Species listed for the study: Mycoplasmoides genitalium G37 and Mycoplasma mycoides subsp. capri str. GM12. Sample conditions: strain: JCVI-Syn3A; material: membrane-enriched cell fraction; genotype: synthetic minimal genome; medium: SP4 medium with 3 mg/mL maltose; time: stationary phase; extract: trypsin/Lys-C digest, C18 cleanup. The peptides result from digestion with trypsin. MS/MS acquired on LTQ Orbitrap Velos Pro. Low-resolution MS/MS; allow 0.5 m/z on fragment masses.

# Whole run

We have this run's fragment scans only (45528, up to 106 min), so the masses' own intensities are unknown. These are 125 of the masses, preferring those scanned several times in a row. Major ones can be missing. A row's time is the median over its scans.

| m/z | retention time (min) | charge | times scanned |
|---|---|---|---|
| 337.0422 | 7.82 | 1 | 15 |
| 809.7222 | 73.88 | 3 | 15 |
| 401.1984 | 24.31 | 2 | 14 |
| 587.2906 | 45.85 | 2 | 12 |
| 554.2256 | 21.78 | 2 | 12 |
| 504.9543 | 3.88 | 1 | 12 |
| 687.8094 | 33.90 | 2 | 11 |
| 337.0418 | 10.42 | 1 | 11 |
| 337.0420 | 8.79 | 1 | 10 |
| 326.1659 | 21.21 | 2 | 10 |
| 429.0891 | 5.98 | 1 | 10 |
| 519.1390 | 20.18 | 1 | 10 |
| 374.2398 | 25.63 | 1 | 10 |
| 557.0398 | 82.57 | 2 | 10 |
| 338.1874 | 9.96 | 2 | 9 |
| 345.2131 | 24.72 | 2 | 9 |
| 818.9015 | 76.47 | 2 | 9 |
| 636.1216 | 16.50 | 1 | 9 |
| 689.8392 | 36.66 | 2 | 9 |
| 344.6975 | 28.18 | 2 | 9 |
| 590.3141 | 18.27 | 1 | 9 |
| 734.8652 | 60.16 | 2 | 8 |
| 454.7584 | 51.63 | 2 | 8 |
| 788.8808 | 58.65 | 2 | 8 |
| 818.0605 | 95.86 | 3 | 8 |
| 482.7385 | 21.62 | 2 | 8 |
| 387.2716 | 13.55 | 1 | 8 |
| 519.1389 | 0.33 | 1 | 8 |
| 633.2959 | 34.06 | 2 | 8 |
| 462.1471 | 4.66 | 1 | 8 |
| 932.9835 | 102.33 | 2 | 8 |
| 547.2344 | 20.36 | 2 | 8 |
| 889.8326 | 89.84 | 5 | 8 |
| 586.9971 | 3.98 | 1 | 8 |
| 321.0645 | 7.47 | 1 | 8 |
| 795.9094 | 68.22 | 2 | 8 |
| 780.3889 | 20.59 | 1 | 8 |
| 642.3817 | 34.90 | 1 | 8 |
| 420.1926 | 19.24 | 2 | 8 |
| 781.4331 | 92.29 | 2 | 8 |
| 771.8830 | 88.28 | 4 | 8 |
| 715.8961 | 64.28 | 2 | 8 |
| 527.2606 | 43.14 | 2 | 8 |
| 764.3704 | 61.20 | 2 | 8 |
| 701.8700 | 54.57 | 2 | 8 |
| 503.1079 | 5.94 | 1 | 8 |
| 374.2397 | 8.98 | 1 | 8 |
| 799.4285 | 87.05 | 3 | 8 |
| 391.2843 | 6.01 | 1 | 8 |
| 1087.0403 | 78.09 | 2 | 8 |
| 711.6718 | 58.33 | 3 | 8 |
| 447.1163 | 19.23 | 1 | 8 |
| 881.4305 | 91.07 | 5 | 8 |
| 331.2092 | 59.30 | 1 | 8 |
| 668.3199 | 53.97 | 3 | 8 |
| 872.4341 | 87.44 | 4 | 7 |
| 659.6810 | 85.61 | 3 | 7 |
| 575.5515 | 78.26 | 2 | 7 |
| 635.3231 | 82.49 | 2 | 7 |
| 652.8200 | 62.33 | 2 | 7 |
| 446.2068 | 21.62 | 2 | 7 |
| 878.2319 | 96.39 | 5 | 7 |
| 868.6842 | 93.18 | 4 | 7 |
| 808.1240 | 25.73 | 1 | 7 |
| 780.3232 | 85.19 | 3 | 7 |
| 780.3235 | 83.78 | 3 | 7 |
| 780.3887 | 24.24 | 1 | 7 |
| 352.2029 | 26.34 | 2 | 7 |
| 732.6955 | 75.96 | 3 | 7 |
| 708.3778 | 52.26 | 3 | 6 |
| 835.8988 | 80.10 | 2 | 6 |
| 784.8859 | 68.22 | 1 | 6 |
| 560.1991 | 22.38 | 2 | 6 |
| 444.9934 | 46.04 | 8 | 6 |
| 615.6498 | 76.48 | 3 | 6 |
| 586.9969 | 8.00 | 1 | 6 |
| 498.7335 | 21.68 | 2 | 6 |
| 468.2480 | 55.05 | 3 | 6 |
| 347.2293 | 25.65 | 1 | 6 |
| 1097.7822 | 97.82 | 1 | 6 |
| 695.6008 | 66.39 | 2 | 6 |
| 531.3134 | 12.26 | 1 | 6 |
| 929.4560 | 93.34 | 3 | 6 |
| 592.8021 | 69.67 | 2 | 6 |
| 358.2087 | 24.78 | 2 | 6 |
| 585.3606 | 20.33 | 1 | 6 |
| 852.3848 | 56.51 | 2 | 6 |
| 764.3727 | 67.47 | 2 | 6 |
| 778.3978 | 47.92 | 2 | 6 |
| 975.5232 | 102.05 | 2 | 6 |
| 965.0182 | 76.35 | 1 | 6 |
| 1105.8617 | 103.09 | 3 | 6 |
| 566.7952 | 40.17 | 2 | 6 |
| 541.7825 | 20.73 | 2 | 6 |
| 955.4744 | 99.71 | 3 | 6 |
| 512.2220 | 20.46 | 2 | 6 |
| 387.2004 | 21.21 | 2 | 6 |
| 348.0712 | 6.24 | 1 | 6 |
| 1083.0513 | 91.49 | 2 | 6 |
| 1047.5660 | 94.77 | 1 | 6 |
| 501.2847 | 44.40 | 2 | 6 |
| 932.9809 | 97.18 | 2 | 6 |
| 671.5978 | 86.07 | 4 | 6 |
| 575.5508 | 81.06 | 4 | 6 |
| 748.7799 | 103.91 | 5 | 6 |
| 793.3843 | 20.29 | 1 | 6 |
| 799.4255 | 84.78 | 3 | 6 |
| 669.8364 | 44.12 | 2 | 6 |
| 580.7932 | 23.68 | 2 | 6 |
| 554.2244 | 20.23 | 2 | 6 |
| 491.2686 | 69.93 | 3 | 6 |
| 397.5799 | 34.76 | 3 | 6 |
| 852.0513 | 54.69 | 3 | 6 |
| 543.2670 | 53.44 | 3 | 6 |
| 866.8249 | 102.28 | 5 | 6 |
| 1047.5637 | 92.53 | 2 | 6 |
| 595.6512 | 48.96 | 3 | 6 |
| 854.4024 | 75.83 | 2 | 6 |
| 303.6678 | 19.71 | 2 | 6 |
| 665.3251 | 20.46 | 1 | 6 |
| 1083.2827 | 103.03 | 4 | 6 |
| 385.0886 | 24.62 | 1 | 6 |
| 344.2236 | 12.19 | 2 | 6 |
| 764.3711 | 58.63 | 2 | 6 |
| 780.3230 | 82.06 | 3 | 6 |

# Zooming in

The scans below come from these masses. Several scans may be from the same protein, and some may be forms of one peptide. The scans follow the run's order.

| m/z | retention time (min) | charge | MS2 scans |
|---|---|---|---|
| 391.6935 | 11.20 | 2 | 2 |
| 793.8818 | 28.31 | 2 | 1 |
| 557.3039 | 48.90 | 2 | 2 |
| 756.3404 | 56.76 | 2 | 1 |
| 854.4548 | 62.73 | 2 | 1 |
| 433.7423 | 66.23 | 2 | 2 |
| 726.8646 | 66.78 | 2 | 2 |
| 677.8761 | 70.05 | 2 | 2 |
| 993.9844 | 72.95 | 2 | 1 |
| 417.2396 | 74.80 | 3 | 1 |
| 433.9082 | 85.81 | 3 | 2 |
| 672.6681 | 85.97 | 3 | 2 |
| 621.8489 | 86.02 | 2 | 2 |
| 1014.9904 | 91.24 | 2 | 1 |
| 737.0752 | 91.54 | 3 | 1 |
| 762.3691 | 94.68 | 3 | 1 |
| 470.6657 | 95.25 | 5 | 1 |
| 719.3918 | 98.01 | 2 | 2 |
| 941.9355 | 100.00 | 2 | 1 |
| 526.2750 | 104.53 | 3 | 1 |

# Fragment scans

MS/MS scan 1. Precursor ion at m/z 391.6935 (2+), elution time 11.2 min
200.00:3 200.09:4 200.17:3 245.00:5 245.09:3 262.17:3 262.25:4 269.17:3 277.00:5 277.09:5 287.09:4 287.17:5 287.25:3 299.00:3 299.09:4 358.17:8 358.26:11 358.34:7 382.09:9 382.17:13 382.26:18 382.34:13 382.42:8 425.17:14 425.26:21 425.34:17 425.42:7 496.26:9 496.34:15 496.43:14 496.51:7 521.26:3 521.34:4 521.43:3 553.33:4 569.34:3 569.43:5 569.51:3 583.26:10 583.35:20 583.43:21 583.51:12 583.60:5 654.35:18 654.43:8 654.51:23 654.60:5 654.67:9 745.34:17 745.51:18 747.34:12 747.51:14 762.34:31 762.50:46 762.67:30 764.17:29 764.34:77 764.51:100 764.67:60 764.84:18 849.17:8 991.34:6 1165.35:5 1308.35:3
Peptide call: AGASAYSR - probable, 90%
From: Serine hydroxymethyltransferase (glyA, Q6MS85, Mycoplasma mycoides)
Fragment ions:
200.09 → b3
245.09 → y2-NH3
262.25 → y2
269.17 → b4-H2O
287.17 → b4
358.26 → b5
425.26 → y3
496.34 → y4
521.34 → b6
583.43 → y5
654.51 → y6

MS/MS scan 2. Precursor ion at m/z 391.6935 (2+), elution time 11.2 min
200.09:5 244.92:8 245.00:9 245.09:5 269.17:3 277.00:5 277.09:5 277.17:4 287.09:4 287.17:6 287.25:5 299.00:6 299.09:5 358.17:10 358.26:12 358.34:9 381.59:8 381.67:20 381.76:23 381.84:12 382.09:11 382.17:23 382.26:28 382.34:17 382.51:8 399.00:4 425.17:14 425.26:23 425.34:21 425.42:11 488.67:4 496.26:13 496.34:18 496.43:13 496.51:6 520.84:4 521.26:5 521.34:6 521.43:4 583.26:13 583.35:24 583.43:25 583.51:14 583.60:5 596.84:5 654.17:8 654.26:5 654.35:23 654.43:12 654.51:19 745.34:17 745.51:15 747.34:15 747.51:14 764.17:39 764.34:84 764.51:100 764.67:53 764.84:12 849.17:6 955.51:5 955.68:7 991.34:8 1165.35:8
Same precursor as scan 1 and at about the same time. Shared peaks include scan 1's b3, b4, b5, b6, y3, y4, y5 and y6.
Peptide call: AGASAYSR - probable, 90%
From: Serine hydroxymethyltransferase (glyA, Q6MS85, Mycoplasma mycoides)
Fragment ions:
200.09 → b3
245.09 → y2-NH3
269.17 → b4-H2O
287.17 → b4
358.26 → b5
425.26 → y3
496.34 → y4
521.34 → b6
583.43 → y5
654.35 → y6

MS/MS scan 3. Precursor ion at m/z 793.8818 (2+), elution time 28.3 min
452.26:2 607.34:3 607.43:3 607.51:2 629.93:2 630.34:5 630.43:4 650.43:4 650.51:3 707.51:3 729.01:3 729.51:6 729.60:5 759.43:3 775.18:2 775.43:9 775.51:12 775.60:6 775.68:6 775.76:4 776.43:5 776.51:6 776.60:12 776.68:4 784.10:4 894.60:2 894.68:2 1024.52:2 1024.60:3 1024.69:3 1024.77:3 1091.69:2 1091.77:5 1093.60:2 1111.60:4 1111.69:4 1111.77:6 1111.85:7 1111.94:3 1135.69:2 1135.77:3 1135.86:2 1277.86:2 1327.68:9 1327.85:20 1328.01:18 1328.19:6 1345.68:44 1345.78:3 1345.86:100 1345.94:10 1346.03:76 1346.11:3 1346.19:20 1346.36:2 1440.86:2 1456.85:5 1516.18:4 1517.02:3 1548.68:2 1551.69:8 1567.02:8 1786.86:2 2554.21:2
Peptide call: IQPHSGSQANDAAYK - favoured, 75%
From: Serine hydroxymethyltransferase (glyA, Q6MS85, Mycoplasma mycoides), if the peptide is right
Fragment ions:
707.51 → b7
1024.69 → y10
1093.60 → y11-H2O
1111.85 → y11
1135.77 → b11
1277.86 → b13
1327.85 → y13-H2O
1345.86 → y13
1440.86 → b14
1456.85 → y14-NH3

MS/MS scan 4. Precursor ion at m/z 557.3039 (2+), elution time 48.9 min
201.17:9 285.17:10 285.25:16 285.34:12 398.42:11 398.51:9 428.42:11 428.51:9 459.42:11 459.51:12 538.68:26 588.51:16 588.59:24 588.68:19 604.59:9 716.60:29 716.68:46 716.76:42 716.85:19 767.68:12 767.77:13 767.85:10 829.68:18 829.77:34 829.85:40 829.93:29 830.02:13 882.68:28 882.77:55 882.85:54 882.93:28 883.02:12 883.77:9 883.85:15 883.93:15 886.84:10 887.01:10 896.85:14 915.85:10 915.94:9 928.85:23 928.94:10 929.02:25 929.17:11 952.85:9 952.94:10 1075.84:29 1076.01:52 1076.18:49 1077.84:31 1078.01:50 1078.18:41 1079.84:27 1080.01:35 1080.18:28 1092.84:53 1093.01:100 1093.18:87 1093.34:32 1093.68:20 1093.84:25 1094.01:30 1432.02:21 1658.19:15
Peptide call: ANVLQENGLR - favoured, 65%
From: Serine hydroxymethyltransferase (glyA, Q6MS85, Mycoplasma mycoides), if the peptide is right
Fragment ions:
285.25 → b3
398.42 → b4
459.51 → y4
588.59 → y5
716.68 → y6
829.85 → y7
929.02 → y8

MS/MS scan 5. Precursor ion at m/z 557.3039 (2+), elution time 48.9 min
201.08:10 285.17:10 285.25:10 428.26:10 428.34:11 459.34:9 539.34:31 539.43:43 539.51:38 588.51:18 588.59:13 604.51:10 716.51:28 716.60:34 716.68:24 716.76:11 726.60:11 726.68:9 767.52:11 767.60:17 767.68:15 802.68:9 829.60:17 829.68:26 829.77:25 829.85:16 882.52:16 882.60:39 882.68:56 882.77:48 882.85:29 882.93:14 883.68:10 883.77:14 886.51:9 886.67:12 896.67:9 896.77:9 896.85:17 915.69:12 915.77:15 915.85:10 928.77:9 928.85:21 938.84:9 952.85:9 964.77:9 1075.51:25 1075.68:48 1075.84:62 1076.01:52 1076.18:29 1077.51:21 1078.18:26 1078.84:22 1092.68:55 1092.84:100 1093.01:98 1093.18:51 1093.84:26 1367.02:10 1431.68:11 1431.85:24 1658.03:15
Peptide call: ANVLQENGLR - favoured, 70%
From: Serine hydroxymethyltransferase (glyA, Q6MS85, Mycoplasma mycoides), if the peptide is right
Fragment ions:
285.25 → b3
459.34 → y4
588.51 → y5
716.60 → y6
829.68 → y7
928.85 → y8

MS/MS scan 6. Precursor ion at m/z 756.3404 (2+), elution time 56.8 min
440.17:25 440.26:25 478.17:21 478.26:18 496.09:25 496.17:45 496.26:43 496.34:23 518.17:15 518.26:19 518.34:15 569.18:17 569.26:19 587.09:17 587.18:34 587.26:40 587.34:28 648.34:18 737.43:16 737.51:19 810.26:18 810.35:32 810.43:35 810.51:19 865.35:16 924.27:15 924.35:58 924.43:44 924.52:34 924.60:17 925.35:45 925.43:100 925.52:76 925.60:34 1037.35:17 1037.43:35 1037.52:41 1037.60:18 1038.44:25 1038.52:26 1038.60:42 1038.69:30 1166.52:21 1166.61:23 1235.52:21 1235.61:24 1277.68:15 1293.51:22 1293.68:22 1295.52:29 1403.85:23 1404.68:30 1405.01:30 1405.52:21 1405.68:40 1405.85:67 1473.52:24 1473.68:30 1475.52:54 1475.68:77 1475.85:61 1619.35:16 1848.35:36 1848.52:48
Peptide call: DTEQLDYQ(+0.98)EIEK - probable, 90%
From: Serine hydroxymethyltransferase (glyA, Q6MS85, Mycoplasma mycoides)
Fragment ions:
518.26 → y4
569.26 → b5-H2O
587.26 → b5
648.34 → y10++
810.43 → y6
865.35 → b7
925.43 → y7
1038.60 → y8
1166.61 → y9
1277.68 → y10-H2O
1295.52 → y10

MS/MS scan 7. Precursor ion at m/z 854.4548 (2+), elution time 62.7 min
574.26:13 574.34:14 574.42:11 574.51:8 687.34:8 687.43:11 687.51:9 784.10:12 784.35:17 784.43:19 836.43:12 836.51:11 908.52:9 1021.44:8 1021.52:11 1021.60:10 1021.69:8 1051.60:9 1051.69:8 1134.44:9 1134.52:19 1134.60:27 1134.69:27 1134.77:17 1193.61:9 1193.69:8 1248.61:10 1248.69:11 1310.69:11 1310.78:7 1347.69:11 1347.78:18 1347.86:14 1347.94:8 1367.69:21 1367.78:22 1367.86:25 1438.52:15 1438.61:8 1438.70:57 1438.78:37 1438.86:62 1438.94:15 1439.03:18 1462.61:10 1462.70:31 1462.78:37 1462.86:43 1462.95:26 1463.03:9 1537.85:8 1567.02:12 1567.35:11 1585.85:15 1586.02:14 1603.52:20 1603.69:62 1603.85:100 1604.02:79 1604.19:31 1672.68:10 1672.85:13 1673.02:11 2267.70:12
Peptide call: (+57.02)-LVAGGSDNHLINVDVK - outside chance, 35%
From: Serine hydroxymethyltransferase (glyA, Q6MS85, Mycoplasma mycoides), if the peptide is right
Fragment ions:
574.34 → y5
687.43 → y6
908.52 → b9
1021.52 → b10
1051.60 → y9
1134.60 → b11
1248.69 → b12
1310.69 → y12
1347.78 → b13
1367.86 → y13
1438.86 → y14
1462.86 → b14
1537.85 → y15

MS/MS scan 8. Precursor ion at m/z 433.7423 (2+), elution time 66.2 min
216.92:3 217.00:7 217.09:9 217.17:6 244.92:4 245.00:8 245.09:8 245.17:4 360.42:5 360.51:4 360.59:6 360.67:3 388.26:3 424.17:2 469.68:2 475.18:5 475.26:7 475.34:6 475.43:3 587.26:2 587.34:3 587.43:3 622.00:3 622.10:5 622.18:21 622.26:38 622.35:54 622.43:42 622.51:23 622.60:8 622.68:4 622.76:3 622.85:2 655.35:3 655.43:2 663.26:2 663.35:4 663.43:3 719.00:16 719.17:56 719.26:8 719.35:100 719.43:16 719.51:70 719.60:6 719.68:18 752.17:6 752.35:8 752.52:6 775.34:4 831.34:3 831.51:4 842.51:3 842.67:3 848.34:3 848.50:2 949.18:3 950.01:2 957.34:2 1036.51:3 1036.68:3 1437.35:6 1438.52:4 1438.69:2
Peptide call: FPFSAIGK - probable, 90%
From: Dihydrolipoyl dehydrogenase (lpdA, A0AAE2EIN0, Mycoplasma mycoides)
Fragment ions:
217.09 → a2
245.09 → b2
388.26 → y4
475.26 → y5
622.35 → y6
663.35 → b6
719.35 → y7

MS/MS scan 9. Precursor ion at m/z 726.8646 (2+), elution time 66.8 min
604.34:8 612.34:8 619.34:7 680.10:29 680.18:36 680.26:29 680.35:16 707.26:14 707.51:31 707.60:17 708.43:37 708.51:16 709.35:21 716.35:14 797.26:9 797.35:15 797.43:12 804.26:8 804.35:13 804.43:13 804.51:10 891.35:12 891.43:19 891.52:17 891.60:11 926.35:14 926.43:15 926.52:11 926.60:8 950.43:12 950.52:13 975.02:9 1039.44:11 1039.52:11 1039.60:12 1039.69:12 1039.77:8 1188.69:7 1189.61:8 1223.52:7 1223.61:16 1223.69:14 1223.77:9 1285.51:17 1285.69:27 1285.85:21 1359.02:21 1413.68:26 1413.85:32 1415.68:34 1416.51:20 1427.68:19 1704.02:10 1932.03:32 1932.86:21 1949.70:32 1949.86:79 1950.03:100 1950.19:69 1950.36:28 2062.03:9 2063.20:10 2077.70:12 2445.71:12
Peptide call: TQALLEASTDEFK - probable, 90%
From: Serine hydroxymethyltransferase (glyA, Q6MS85, Mycoplasma mycoides)
Fragment ions:
612.34 → y11++
797.35 → y7
926.43 → y8
1039.60 → y9
1223.61 → y11

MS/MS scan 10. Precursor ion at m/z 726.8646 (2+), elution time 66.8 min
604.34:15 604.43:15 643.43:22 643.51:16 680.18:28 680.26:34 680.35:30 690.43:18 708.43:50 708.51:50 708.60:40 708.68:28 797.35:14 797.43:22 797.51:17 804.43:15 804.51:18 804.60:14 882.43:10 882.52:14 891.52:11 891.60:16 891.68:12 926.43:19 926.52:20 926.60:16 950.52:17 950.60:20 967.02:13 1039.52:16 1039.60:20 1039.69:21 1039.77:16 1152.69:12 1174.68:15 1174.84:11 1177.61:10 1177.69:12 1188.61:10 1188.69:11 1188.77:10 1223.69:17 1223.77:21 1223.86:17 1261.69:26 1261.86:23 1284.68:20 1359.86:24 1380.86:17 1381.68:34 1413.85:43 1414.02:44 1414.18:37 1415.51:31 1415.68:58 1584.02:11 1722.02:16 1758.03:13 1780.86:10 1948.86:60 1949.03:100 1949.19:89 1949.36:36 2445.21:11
Same precursor as scan 9 and at about the same time. Recurring here: scan 9's y7, y8, y9 and y11.
Peptide call: TQALLEASTDEFK - probable, 90%
From: Serine hydroxymethyltransferase (glyA, Q6MS85, Mycoplasma mycoides)
Fragment ions:
797.43 → y7
926.52 → y8
1039.69 → y9
1152.69 → y10
1223.77 → y11

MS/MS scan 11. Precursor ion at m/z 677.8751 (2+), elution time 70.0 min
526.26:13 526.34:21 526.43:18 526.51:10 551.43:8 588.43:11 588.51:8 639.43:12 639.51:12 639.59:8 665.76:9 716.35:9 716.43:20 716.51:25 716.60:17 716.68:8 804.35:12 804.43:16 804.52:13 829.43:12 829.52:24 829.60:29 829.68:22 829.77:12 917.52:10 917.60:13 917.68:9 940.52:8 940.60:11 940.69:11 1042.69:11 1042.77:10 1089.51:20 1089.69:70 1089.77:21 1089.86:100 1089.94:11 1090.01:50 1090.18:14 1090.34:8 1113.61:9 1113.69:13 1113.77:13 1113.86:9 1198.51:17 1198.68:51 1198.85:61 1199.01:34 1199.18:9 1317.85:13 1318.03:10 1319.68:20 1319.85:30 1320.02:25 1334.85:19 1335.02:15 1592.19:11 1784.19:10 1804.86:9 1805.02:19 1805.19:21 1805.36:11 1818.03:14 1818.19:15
Peptide call: (+57.02)-ALANVLQENGLR - uncertain, 40%
From: Serine hydroxymethyltransferase (glyA, Q6MS85, Mycoplasma mycoides), if the peptide is right
Fragment ions:
526.34 → b5
588.43 → y5
639.51 → b6
716.51 → y6
829.60 → y7
1042.69 → y9
1113.77 → y10

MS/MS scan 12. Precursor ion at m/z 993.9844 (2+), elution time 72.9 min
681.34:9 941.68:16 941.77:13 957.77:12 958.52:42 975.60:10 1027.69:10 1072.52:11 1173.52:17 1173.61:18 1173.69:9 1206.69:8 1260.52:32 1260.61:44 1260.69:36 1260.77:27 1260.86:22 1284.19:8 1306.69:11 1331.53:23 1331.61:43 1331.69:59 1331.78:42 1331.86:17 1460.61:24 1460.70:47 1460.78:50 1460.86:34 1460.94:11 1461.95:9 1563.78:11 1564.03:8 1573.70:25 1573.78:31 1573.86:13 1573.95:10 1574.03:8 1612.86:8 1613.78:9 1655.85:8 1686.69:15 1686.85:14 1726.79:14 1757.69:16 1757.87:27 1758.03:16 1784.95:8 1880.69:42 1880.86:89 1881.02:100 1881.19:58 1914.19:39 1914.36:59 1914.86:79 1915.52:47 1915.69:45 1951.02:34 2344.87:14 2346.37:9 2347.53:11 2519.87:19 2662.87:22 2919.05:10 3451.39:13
Peptide call: no peptide assigned

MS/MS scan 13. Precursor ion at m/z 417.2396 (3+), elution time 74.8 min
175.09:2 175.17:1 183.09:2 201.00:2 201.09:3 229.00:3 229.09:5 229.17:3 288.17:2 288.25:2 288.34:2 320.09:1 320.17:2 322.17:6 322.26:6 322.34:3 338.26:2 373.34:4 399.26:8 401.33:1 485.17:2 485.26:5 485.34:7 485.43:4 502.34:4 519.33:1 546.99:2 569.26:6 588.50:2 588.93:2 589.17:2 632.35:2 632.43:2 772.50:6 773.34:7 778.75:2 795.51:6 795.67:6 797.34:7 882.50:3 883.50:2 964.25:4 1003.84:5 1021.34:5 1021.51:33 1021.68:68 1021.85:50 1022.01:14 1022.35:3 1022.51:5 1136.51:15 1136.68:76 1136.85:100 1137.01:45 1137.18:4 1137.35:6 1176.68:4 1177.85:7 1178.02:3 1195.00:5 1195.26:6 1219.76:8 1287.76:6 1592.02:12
Peptide call: no reliable match

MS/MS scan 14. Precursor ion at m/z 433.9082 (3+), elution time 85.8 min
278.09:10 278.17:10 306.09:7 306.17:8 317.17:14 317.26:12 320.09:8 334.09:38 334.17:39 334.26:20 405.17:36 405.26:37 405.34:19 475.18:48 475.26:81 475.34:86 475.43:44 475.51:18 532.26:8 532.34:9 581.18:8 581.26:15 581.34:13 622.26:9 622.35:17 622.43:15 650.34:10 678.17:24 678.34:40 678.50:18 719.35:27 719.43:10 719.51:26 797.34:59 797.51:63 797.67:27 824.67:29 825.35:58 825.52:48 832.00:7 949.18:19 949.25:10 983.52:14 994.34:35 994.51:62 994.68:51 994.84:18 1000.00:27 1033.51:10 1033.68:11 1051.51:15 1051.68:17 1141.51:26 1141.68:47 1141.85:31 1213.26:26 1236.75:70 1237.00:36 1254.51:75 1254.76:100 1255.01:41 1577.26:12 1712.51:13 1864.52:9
Relative to scan 8, the neutral mass is about 433.23 Da heavier. The peaks in common include scan 8's y5, y6 and y7. Shifted by that mass: that scan's b2 to 678.34 (b5 here).
Peptide call: (+57.02)-TFKFPFSAIGK - favoured, 80%
From: Dihydrolipoyl dehydrogenase (lpdA, A0AAE2EIN0, Mycoplasma mycoides), if the peptide is right
Fragment ions:
278.09 → a2
306.17 → b2
317.17 → y3
475.34 → y5
581.26 → b4
622.35 → y6
678.34 → b5
719.35 → y7
825.35 → b6
983.52 → b8
994.51 → y9
1141.68 → y10

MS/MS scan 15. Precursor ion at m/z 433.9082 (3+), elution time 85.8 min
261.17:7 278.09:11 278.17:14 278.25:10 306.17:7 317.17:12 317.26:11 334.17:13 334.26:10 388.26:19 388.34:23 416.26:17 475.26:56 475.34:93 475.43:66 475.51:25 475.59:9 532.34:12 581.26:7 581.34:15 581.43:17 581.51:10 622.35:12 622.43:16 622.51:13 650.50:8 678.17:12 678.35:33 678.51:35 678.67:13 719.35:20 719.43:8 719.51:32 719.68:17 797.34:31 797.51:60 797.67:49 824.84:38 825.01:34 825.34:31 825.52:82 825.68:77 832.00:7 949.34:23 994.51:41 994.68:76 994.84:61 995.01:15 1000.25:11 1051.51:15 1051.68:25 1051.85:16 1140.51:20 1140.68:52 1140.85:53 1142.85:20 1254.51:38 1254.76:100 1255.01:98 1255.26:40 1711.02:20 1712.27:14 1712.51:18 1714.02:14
Peptide call: (+57.02)-TFKFPFSAIGK - outside chance, 35%
From: Dihydrolipoyl dehydrogenase (lpdA, A0AAE2EIN0, Mycoplasma mycoides), if the peptide is right
Fragment ions:
278.17 → a2
306.17 → b2
317.17 → y3
388.34 → y4
416.26 → b3-H2O
475.34 → y5
581.43 → b4
622.43 → y6
678.51 → b5
719.51 → y7
825.52 → b6
994.68 → y9

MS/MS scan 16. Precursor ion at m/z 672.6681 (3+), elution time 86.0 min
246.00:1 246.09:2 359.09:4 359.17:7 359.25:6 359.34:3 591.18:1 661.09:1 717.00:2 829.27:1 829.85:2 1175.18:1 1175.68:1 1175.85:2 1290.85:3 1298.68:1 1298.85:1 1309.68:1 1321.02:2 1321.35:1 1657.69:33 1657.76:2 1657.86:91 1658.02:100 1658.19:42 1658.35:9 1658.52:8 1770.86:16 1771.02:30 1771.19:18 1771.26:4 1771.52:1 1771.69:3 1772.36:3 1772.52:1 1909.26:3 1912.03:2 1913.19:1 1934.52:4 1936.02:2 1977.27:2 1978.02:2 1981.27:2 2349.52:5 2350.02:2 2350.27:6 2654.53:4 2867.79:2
Peptide call: NMIPFDTEKPFYTSGIR - probable, 85%
From: Serine hydroxymethyltransferase (glyA, Q6MS85, Mycoplasma mycoides)
Fragment ions:
246.09 → b2
359.17 → b3
1298.68 → y11
1658.02 → y14
1771.02 → y15

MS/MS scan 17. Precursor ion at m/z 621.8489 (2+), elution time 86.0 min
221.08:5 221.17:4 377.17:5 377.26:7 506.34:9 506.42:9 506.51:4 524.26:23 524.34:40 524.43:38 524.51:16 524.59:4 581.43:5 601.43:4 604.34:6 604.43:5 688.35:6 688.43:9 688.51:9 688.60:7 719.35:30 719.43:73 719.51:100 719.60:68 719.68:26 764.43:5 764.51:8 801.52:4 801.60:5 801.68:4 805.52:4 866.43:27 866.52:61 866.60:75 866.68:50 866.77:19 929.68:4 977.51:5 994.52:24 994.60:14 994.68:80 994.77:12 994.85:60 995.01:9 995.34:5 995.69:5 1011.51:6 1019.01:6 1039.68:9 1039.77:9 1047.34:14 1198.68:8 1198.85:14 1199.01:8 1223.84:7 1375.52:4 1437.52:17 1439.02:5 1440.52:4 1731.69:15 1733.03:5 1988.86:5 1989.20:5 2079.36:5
Peptide call: TFKFPFSAIGK - probable, 90%
From: Dihydrolipoyl dehydrogenase (lpdA, A0AAE2EIN0, Mycoplasma mycoides)
Fragment ions:
221.08 → a2
377.26 → b3
506.42 → b4-H2O
524.34 → b4
719.51 → y7
866.60 → y8
994.68 → y9
1039.68 → b9

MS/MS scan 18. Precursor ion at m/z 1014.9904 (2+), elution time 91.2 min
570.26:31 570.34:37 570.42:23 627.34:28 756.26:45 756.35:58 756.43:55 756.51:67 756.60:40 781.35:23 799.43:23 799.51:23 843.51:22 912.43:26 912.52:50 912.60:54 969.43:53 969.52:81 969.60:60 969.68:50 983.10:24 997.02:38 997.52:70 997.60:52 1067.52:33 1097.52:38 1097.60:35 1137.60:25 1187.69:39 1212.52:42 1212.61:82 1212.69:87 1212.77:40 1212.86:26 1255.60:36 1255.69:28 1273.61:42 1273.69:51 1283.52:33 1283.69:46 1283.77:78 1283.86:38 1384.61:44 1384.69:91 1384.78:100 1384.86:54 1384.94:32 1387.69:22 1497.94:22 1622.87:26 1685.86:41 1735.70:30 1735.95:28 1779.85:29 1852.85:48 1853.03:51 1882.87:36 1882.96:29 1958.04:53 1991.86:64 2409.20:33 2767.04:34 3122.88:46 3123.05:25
Peptide call: DDITSLTADQGGVGEYIFK - secure, 99%
From: Cof-like hydrolase family protein (TS59_0881, A0AAE2JT86, Mycoplasma mycoides)
Fragment ions:
570.34 → y4
627.34 → b6-H2O
756.51 → y6
799.43 → b8-H2O
843.51 → y16++
912.60 → y8
969.52 → y9
1097.52 → y10
1212.69 → y11
1255.60 → b13-H2O
1273.69 → b13
1283.77 → y12
1384.78 → y13
1497.94 → y14
1622.87 → b16
1685.86 → y16
1735.70 → b17
1882.87 → b18

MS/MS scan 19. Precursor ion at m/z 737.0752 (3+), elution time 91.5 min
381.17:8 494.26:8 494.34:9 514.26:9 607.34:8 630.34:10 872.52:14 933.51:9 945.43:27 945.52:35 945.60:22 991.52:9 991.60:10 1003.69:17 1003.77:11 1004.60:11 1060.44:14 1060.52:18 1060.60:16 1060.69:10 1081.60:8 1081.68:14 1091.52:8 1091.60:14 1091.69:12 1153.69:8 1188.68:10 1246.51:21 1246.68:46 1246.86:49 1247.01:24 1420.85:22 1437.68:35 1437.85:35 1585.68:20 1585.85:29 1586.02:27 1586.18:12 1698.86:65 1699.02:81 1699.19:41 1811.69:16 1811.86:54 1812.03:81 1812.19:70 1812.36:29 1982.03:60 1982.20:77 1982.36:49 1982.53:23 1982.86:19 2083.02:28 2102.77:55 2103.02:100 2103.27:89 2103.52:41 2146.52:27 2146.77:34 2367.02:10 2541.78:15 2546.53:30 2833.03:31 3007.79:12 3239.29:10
Peptide call: QVGLIIVNALKDPSEENLEK - probable, 90%
From: Serine hydroxymethyltransferase (glyA, Q6MS85, Mycoplasma mycoides)
Fragment ions:
381.17 → y6++ or b4-NH3
494.34 → b5-NH3
607.34 → b6-NH3
945.52 → y8
991.60 → y18++
1003.69 → b10-H2O
1060.52 → y9
1188.68 → y10
1246.86 → b12-H2O
1585.85 → y14
1699.02 → y15
1812.03 → y16
1982.20 → y18

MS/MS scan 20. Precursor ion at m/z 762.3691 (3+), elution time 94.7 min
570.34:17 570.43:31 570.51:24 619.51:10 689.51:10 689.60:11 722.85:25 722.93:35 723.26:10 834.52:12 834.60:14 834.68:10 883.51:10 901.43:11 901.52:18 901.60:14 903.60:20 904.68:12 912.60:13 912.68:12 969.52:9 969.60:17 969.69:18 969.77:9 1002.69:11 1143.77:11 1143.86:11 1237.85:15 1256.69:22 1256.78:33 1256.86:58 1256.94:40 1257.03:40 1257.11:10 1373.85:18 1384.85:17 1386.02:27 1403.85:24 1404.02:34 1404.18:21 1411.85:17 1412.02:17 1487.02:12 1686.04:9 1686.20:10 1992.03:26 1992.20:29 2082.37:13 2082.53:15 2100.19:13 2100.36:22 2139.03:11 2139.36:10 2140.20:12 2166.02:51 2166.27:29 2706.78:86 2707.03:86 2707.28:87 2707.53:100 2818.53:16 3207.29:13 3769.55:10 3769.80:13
Relative to scan 18, this peptide measures about 256.12 Da heavier. Shared peaks include that scan's y4, y8, y9, y13 and y16. Shifted by that mass: that scan's b17 to 1992.20 (b20 here), b18 to 2139.03 (b21 here).
Peptide call: NAADDITSLTADQGGVGEYIFK - probable, 90%
From: Cof-like hydrolase family protein (TS59_0881, A0AAE2JT86, Mycoplasma mycoides)
Fragment ions:
570.43 → y4
834.60 → y16-H2O++
883.51 → b9-H2O
901.52 → b9
912.60 → y8
969.69 → y9
1002.69 → b10
1373.85 → b14
1384.85 → y13
1686.20 → y16
1992.20 → b20
2100.36 → y20
2139.03 → b21

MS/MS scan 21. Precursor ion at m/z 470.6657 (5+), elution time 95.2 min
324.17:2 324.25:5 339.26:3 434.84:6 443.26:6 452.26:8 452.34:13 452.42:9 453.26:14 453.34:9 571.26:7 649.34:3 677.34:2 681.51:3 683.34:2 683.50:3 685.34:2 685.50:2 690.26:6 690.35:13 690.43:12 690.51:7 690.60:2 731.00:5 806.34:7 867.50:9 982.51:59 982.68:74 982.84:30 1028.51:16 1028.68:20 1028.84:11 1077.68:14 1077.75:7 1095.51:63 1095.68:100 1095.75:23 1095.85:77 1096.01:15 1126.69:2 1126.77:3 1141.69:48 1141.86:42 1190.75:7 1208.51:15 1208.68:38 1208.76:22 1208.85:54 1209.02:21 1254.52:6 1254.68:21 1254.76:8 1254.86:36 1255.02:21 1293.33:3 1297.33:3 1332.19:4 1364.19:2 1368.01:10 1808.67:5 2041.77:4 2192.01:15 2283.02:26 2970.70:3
Peptide call: MITNETKPILLIDGYHLLHK - probable, 90%
From: 5'-3' exonuclease (TS59_0096, A0AAE2EI51, Mycoplasma mycoides)
Fragment ions:
324.25 → y5++
443.26 → b4-NH3
690.35 → b6
867.50 → y7
982.68 → y8
1028.68 → b9
1077.68 → y9-H2O
1095.68 → y9
1141.69 → b10
1190.75 → y10-H2O
1208.85 → y10
1254.86 → b11
1368.01 → b12

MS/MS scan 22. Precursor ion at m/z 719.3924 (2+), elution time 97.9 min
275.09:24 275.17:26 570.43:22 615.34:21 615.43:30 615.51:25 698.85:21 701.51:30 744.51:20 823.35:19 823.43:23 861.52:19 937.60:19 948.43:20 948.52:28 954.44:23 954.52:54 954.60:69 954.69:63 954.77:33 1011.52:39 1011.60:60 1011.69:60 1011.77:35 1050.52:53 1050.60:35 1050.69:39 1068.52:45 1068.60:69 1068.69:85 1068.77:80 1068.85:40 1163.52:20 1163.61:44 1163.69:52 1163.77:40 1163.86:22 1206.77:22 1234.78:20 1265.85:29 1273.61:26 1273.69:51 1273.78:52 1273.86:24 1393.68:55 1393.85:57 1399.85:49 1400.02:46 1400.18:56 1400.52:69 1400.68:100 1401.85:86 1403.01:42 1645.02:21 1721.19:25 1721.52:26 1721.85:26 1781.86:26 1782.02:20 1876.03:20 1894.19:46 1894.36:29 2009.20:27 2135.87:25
Peptide call: PGSQGGPLENLIAGK - probable, 90%
From: Serine hydroxymethyltransferase (glyA, Q6MS85, Mycoplasma mycoides)
Fragment ions:
275.17 → y3
615.43 → y6
744.51 → y7
823.43 → b9
937.60 → y9-NH3 or b10
954.60 → y9
1011.60 → y10
1050.52 → b11
1068.69 → y11
1163.69 → b12
1206.77 → a13
1234.78 → b13
1273.69 → b14-H2O

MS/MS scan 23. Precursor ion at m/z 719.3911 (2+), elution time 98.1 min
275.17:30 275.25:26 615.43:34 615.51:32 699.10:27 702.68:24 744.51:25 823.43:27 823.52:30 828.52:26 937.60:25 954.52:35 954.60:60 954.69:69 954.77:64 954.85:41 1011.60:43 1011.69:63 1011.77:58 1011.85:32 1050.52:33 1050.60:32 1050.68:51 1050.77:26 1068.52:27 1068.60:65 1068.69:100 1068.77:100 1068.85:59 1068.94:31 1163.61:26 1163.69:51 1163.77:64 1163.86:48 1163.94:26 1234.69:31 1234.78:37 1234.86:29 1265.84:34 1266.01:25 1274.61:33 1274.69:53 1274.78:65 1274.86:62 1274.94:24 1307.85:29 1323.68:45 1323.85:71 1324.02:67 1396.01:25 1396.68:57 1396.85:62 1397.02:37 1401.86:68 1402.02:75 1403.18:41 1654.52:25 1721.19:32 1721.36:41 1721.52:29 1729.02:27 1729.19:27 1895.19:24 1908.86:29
Same precursor as scan 22 and at about the same time. Recurring here: that scan's b12, b13, y3, y6, y7, y9, y10 and y11.
Peptide call: PGSQGGPLENLIAGK - secure, 99%
From: Serine hydroxymethyltransferase (glyA, Q6MS85, Mycoplasma mycoides)
Fragment ions:
275.17 → y3
615.43 → y6
744.51 → y7
823.52 → b9
937.60 → b10
954.69 → y9
1011.69 → y10
1050.68 → b11
1068.69 → y11
1163.77 → b12
1234.78 → b13
1274.94 → b14-NH3

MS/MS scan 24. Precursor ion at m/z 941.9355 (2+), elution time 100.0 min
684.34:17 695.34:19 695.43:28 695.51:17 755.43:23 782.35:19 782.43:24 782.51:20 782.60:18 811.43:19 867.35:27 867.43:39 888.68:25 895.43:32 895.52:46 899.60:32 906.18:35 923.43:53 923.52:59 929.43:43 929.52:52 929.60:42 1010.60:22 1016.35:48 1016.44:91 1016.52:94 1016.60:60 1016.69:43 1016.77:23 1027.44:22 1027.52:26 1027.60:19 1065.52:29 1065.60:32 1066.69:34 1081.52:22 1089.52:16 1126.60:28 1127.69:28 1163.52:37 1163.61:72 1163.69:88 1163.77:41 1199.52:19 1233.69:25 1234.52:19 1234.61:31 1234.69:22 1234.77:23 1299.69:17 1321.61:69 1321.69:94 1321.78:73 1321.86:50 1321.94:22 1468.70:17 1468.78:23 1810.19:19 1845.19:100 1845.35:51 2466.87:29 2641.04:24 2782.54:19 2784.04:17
Peptide call: EDLGFSAFSFSYVTNAK - probable, 90%
From: Cof-like hydrolase family protein (TS59_0881, A0AAE2JT86, Mycoplasma mycoides)
Fragment ions:
695.43 → y6
782.43 → y7
867.43 → b8
929.52 → y8
1016.52 → y9
1163.69 → y10
1234.61 → y11
1321.69 → y12
1468.78 → y13

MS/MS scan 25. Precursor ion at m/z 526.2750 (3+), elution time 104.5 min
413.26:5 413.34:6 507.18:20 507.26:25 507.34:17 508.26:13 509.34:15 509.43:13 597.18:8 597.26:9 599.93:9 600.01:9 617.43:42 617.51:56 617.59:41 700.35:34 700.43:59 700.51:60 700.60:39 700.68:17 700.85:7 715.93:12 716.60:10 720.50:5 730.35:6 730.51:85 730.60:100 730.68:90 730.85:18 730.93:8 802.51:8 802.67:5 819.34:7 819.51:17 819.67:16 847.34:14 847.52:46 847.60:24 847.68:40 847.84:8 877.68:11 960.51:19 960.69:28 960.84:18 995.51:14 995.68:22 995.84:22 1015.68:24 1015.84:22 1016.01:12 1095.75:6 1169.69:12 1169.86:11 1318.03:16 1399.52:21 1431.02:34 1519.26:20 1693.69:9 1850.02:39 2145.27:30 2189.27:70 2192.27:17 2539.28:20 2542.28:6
Peptide call: IEEVNDFLDEIIK - favoured, 80%
From: DivIVA domain protein (TS59_0462, A0AAE2EIF6, Mycoplasma mycoides), if the peptide is right
Fragment ions:
617.51 → y5
700.51 → b6
715.93 → b12++
730.60 → y6
847.52 → b7
877.68 → y7
960.69 → b8
1318.03 → b11 or y11-NH3
1431.02 → b12

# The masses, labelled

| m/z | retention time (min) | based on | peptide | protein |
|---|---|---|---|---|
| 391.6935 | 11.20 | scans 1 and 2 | AGASAYSR | glyA |
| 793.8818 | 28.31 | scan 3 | IQPHSGSQANDAAYK (uncertain) | glyA, if the peptide is right |
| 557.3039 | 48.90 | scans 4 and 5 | ANVLQENGLR (uncertain) | glyA, if the peptide is right |
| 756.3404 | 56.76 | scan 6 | DTEQLDYQ(+0.98)EIEK | glyA |
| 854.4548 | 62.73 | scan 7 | (+57.02)-LVAGGSDNHLINVDVK (only a guess) | glyA, if the peptide is right |
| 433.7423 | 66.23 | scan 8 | FPFSAIGK | lpdA |
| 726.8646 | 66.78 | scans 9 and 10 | TQALLEASTDEFK | glyA |
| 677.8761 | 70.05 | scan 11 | (+57.02)-ALANVLQENGLR (only a guess) | glyA, if the peptide is right |
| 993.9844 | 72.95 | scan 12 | no label | - |
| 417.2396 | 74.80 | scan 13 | no label | - |
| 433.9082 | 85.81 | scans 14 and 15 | (+57.02)-TFKFPFSAIGK (uncertain) | lpdA, if the peptide is right |
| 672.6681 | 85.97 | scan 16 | NMIPFDTEKPFYTSGIR | glyA |
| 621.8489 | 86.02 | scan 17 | TFKFPFSAIGK | lpdA |
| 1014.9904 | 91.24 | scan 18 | DDITSLTADQGGVGEYIFK | Cof-like hydrolase family protein (A0AAE2JT86) |
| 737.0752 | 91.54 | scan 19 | QVGLIIVNALKDPSEENLEK | glyA |
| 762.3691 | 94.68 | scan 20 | NAADDITSLTADQGGVGEYIFK | Cof-like hydrolase family protein (A0AAE2JT86) |
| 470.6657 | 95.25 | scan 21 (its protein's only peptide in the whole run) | MITNETKPILLIDGYHLLHK | 5'-3' exonuclease (A0AAE2EI51) (rests on one peptide) |
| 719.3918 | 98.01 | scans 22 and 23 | PGSQGGPLENLIAGK | glyA |
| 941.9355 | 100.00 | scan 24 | EDLGFSAFSFSYVTNAK | Cof-like hydrolase family protein (A0AAE2JT86) |
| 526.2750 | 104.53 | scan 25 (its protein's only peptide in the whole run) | IEEVNDFLDEIIK (uncertain) | DivIVA domain protein (A0AAE2EIF6), if the peptide is right (rests on one peptide) |

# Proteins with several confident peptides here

- Scans 1, 2, 6, 9, 10, 16, 19, 22 and 23: 6 peptides of Serine hydroxymethyltransferase (glyA, Q6MS85, Mycoplasma mycoides). These scans cover residues 144-155, 167-174, 250-277, 340-356 and 374-393 of its 413 residues. Scans 3, 4, 5, 7 and 11 may belong here too.
- Scans 8 and 17: 2 peptides of Dihydrolipoyl dehydrogenase (lpdA, A0AAE2EIN0, Mycoplasma mycoides). These scans cover residues 504-514 of its 595 residues. Scans 14 and 15 may belong here too.
- Scans 18, 20 and 24: 3 peptides of Cof-like hydrolase family protein (TS59_0881, A0AAE2JT86, Mycoplasma mycoides). These scans cover residues 173-189 and 251-272 of its 287 residues.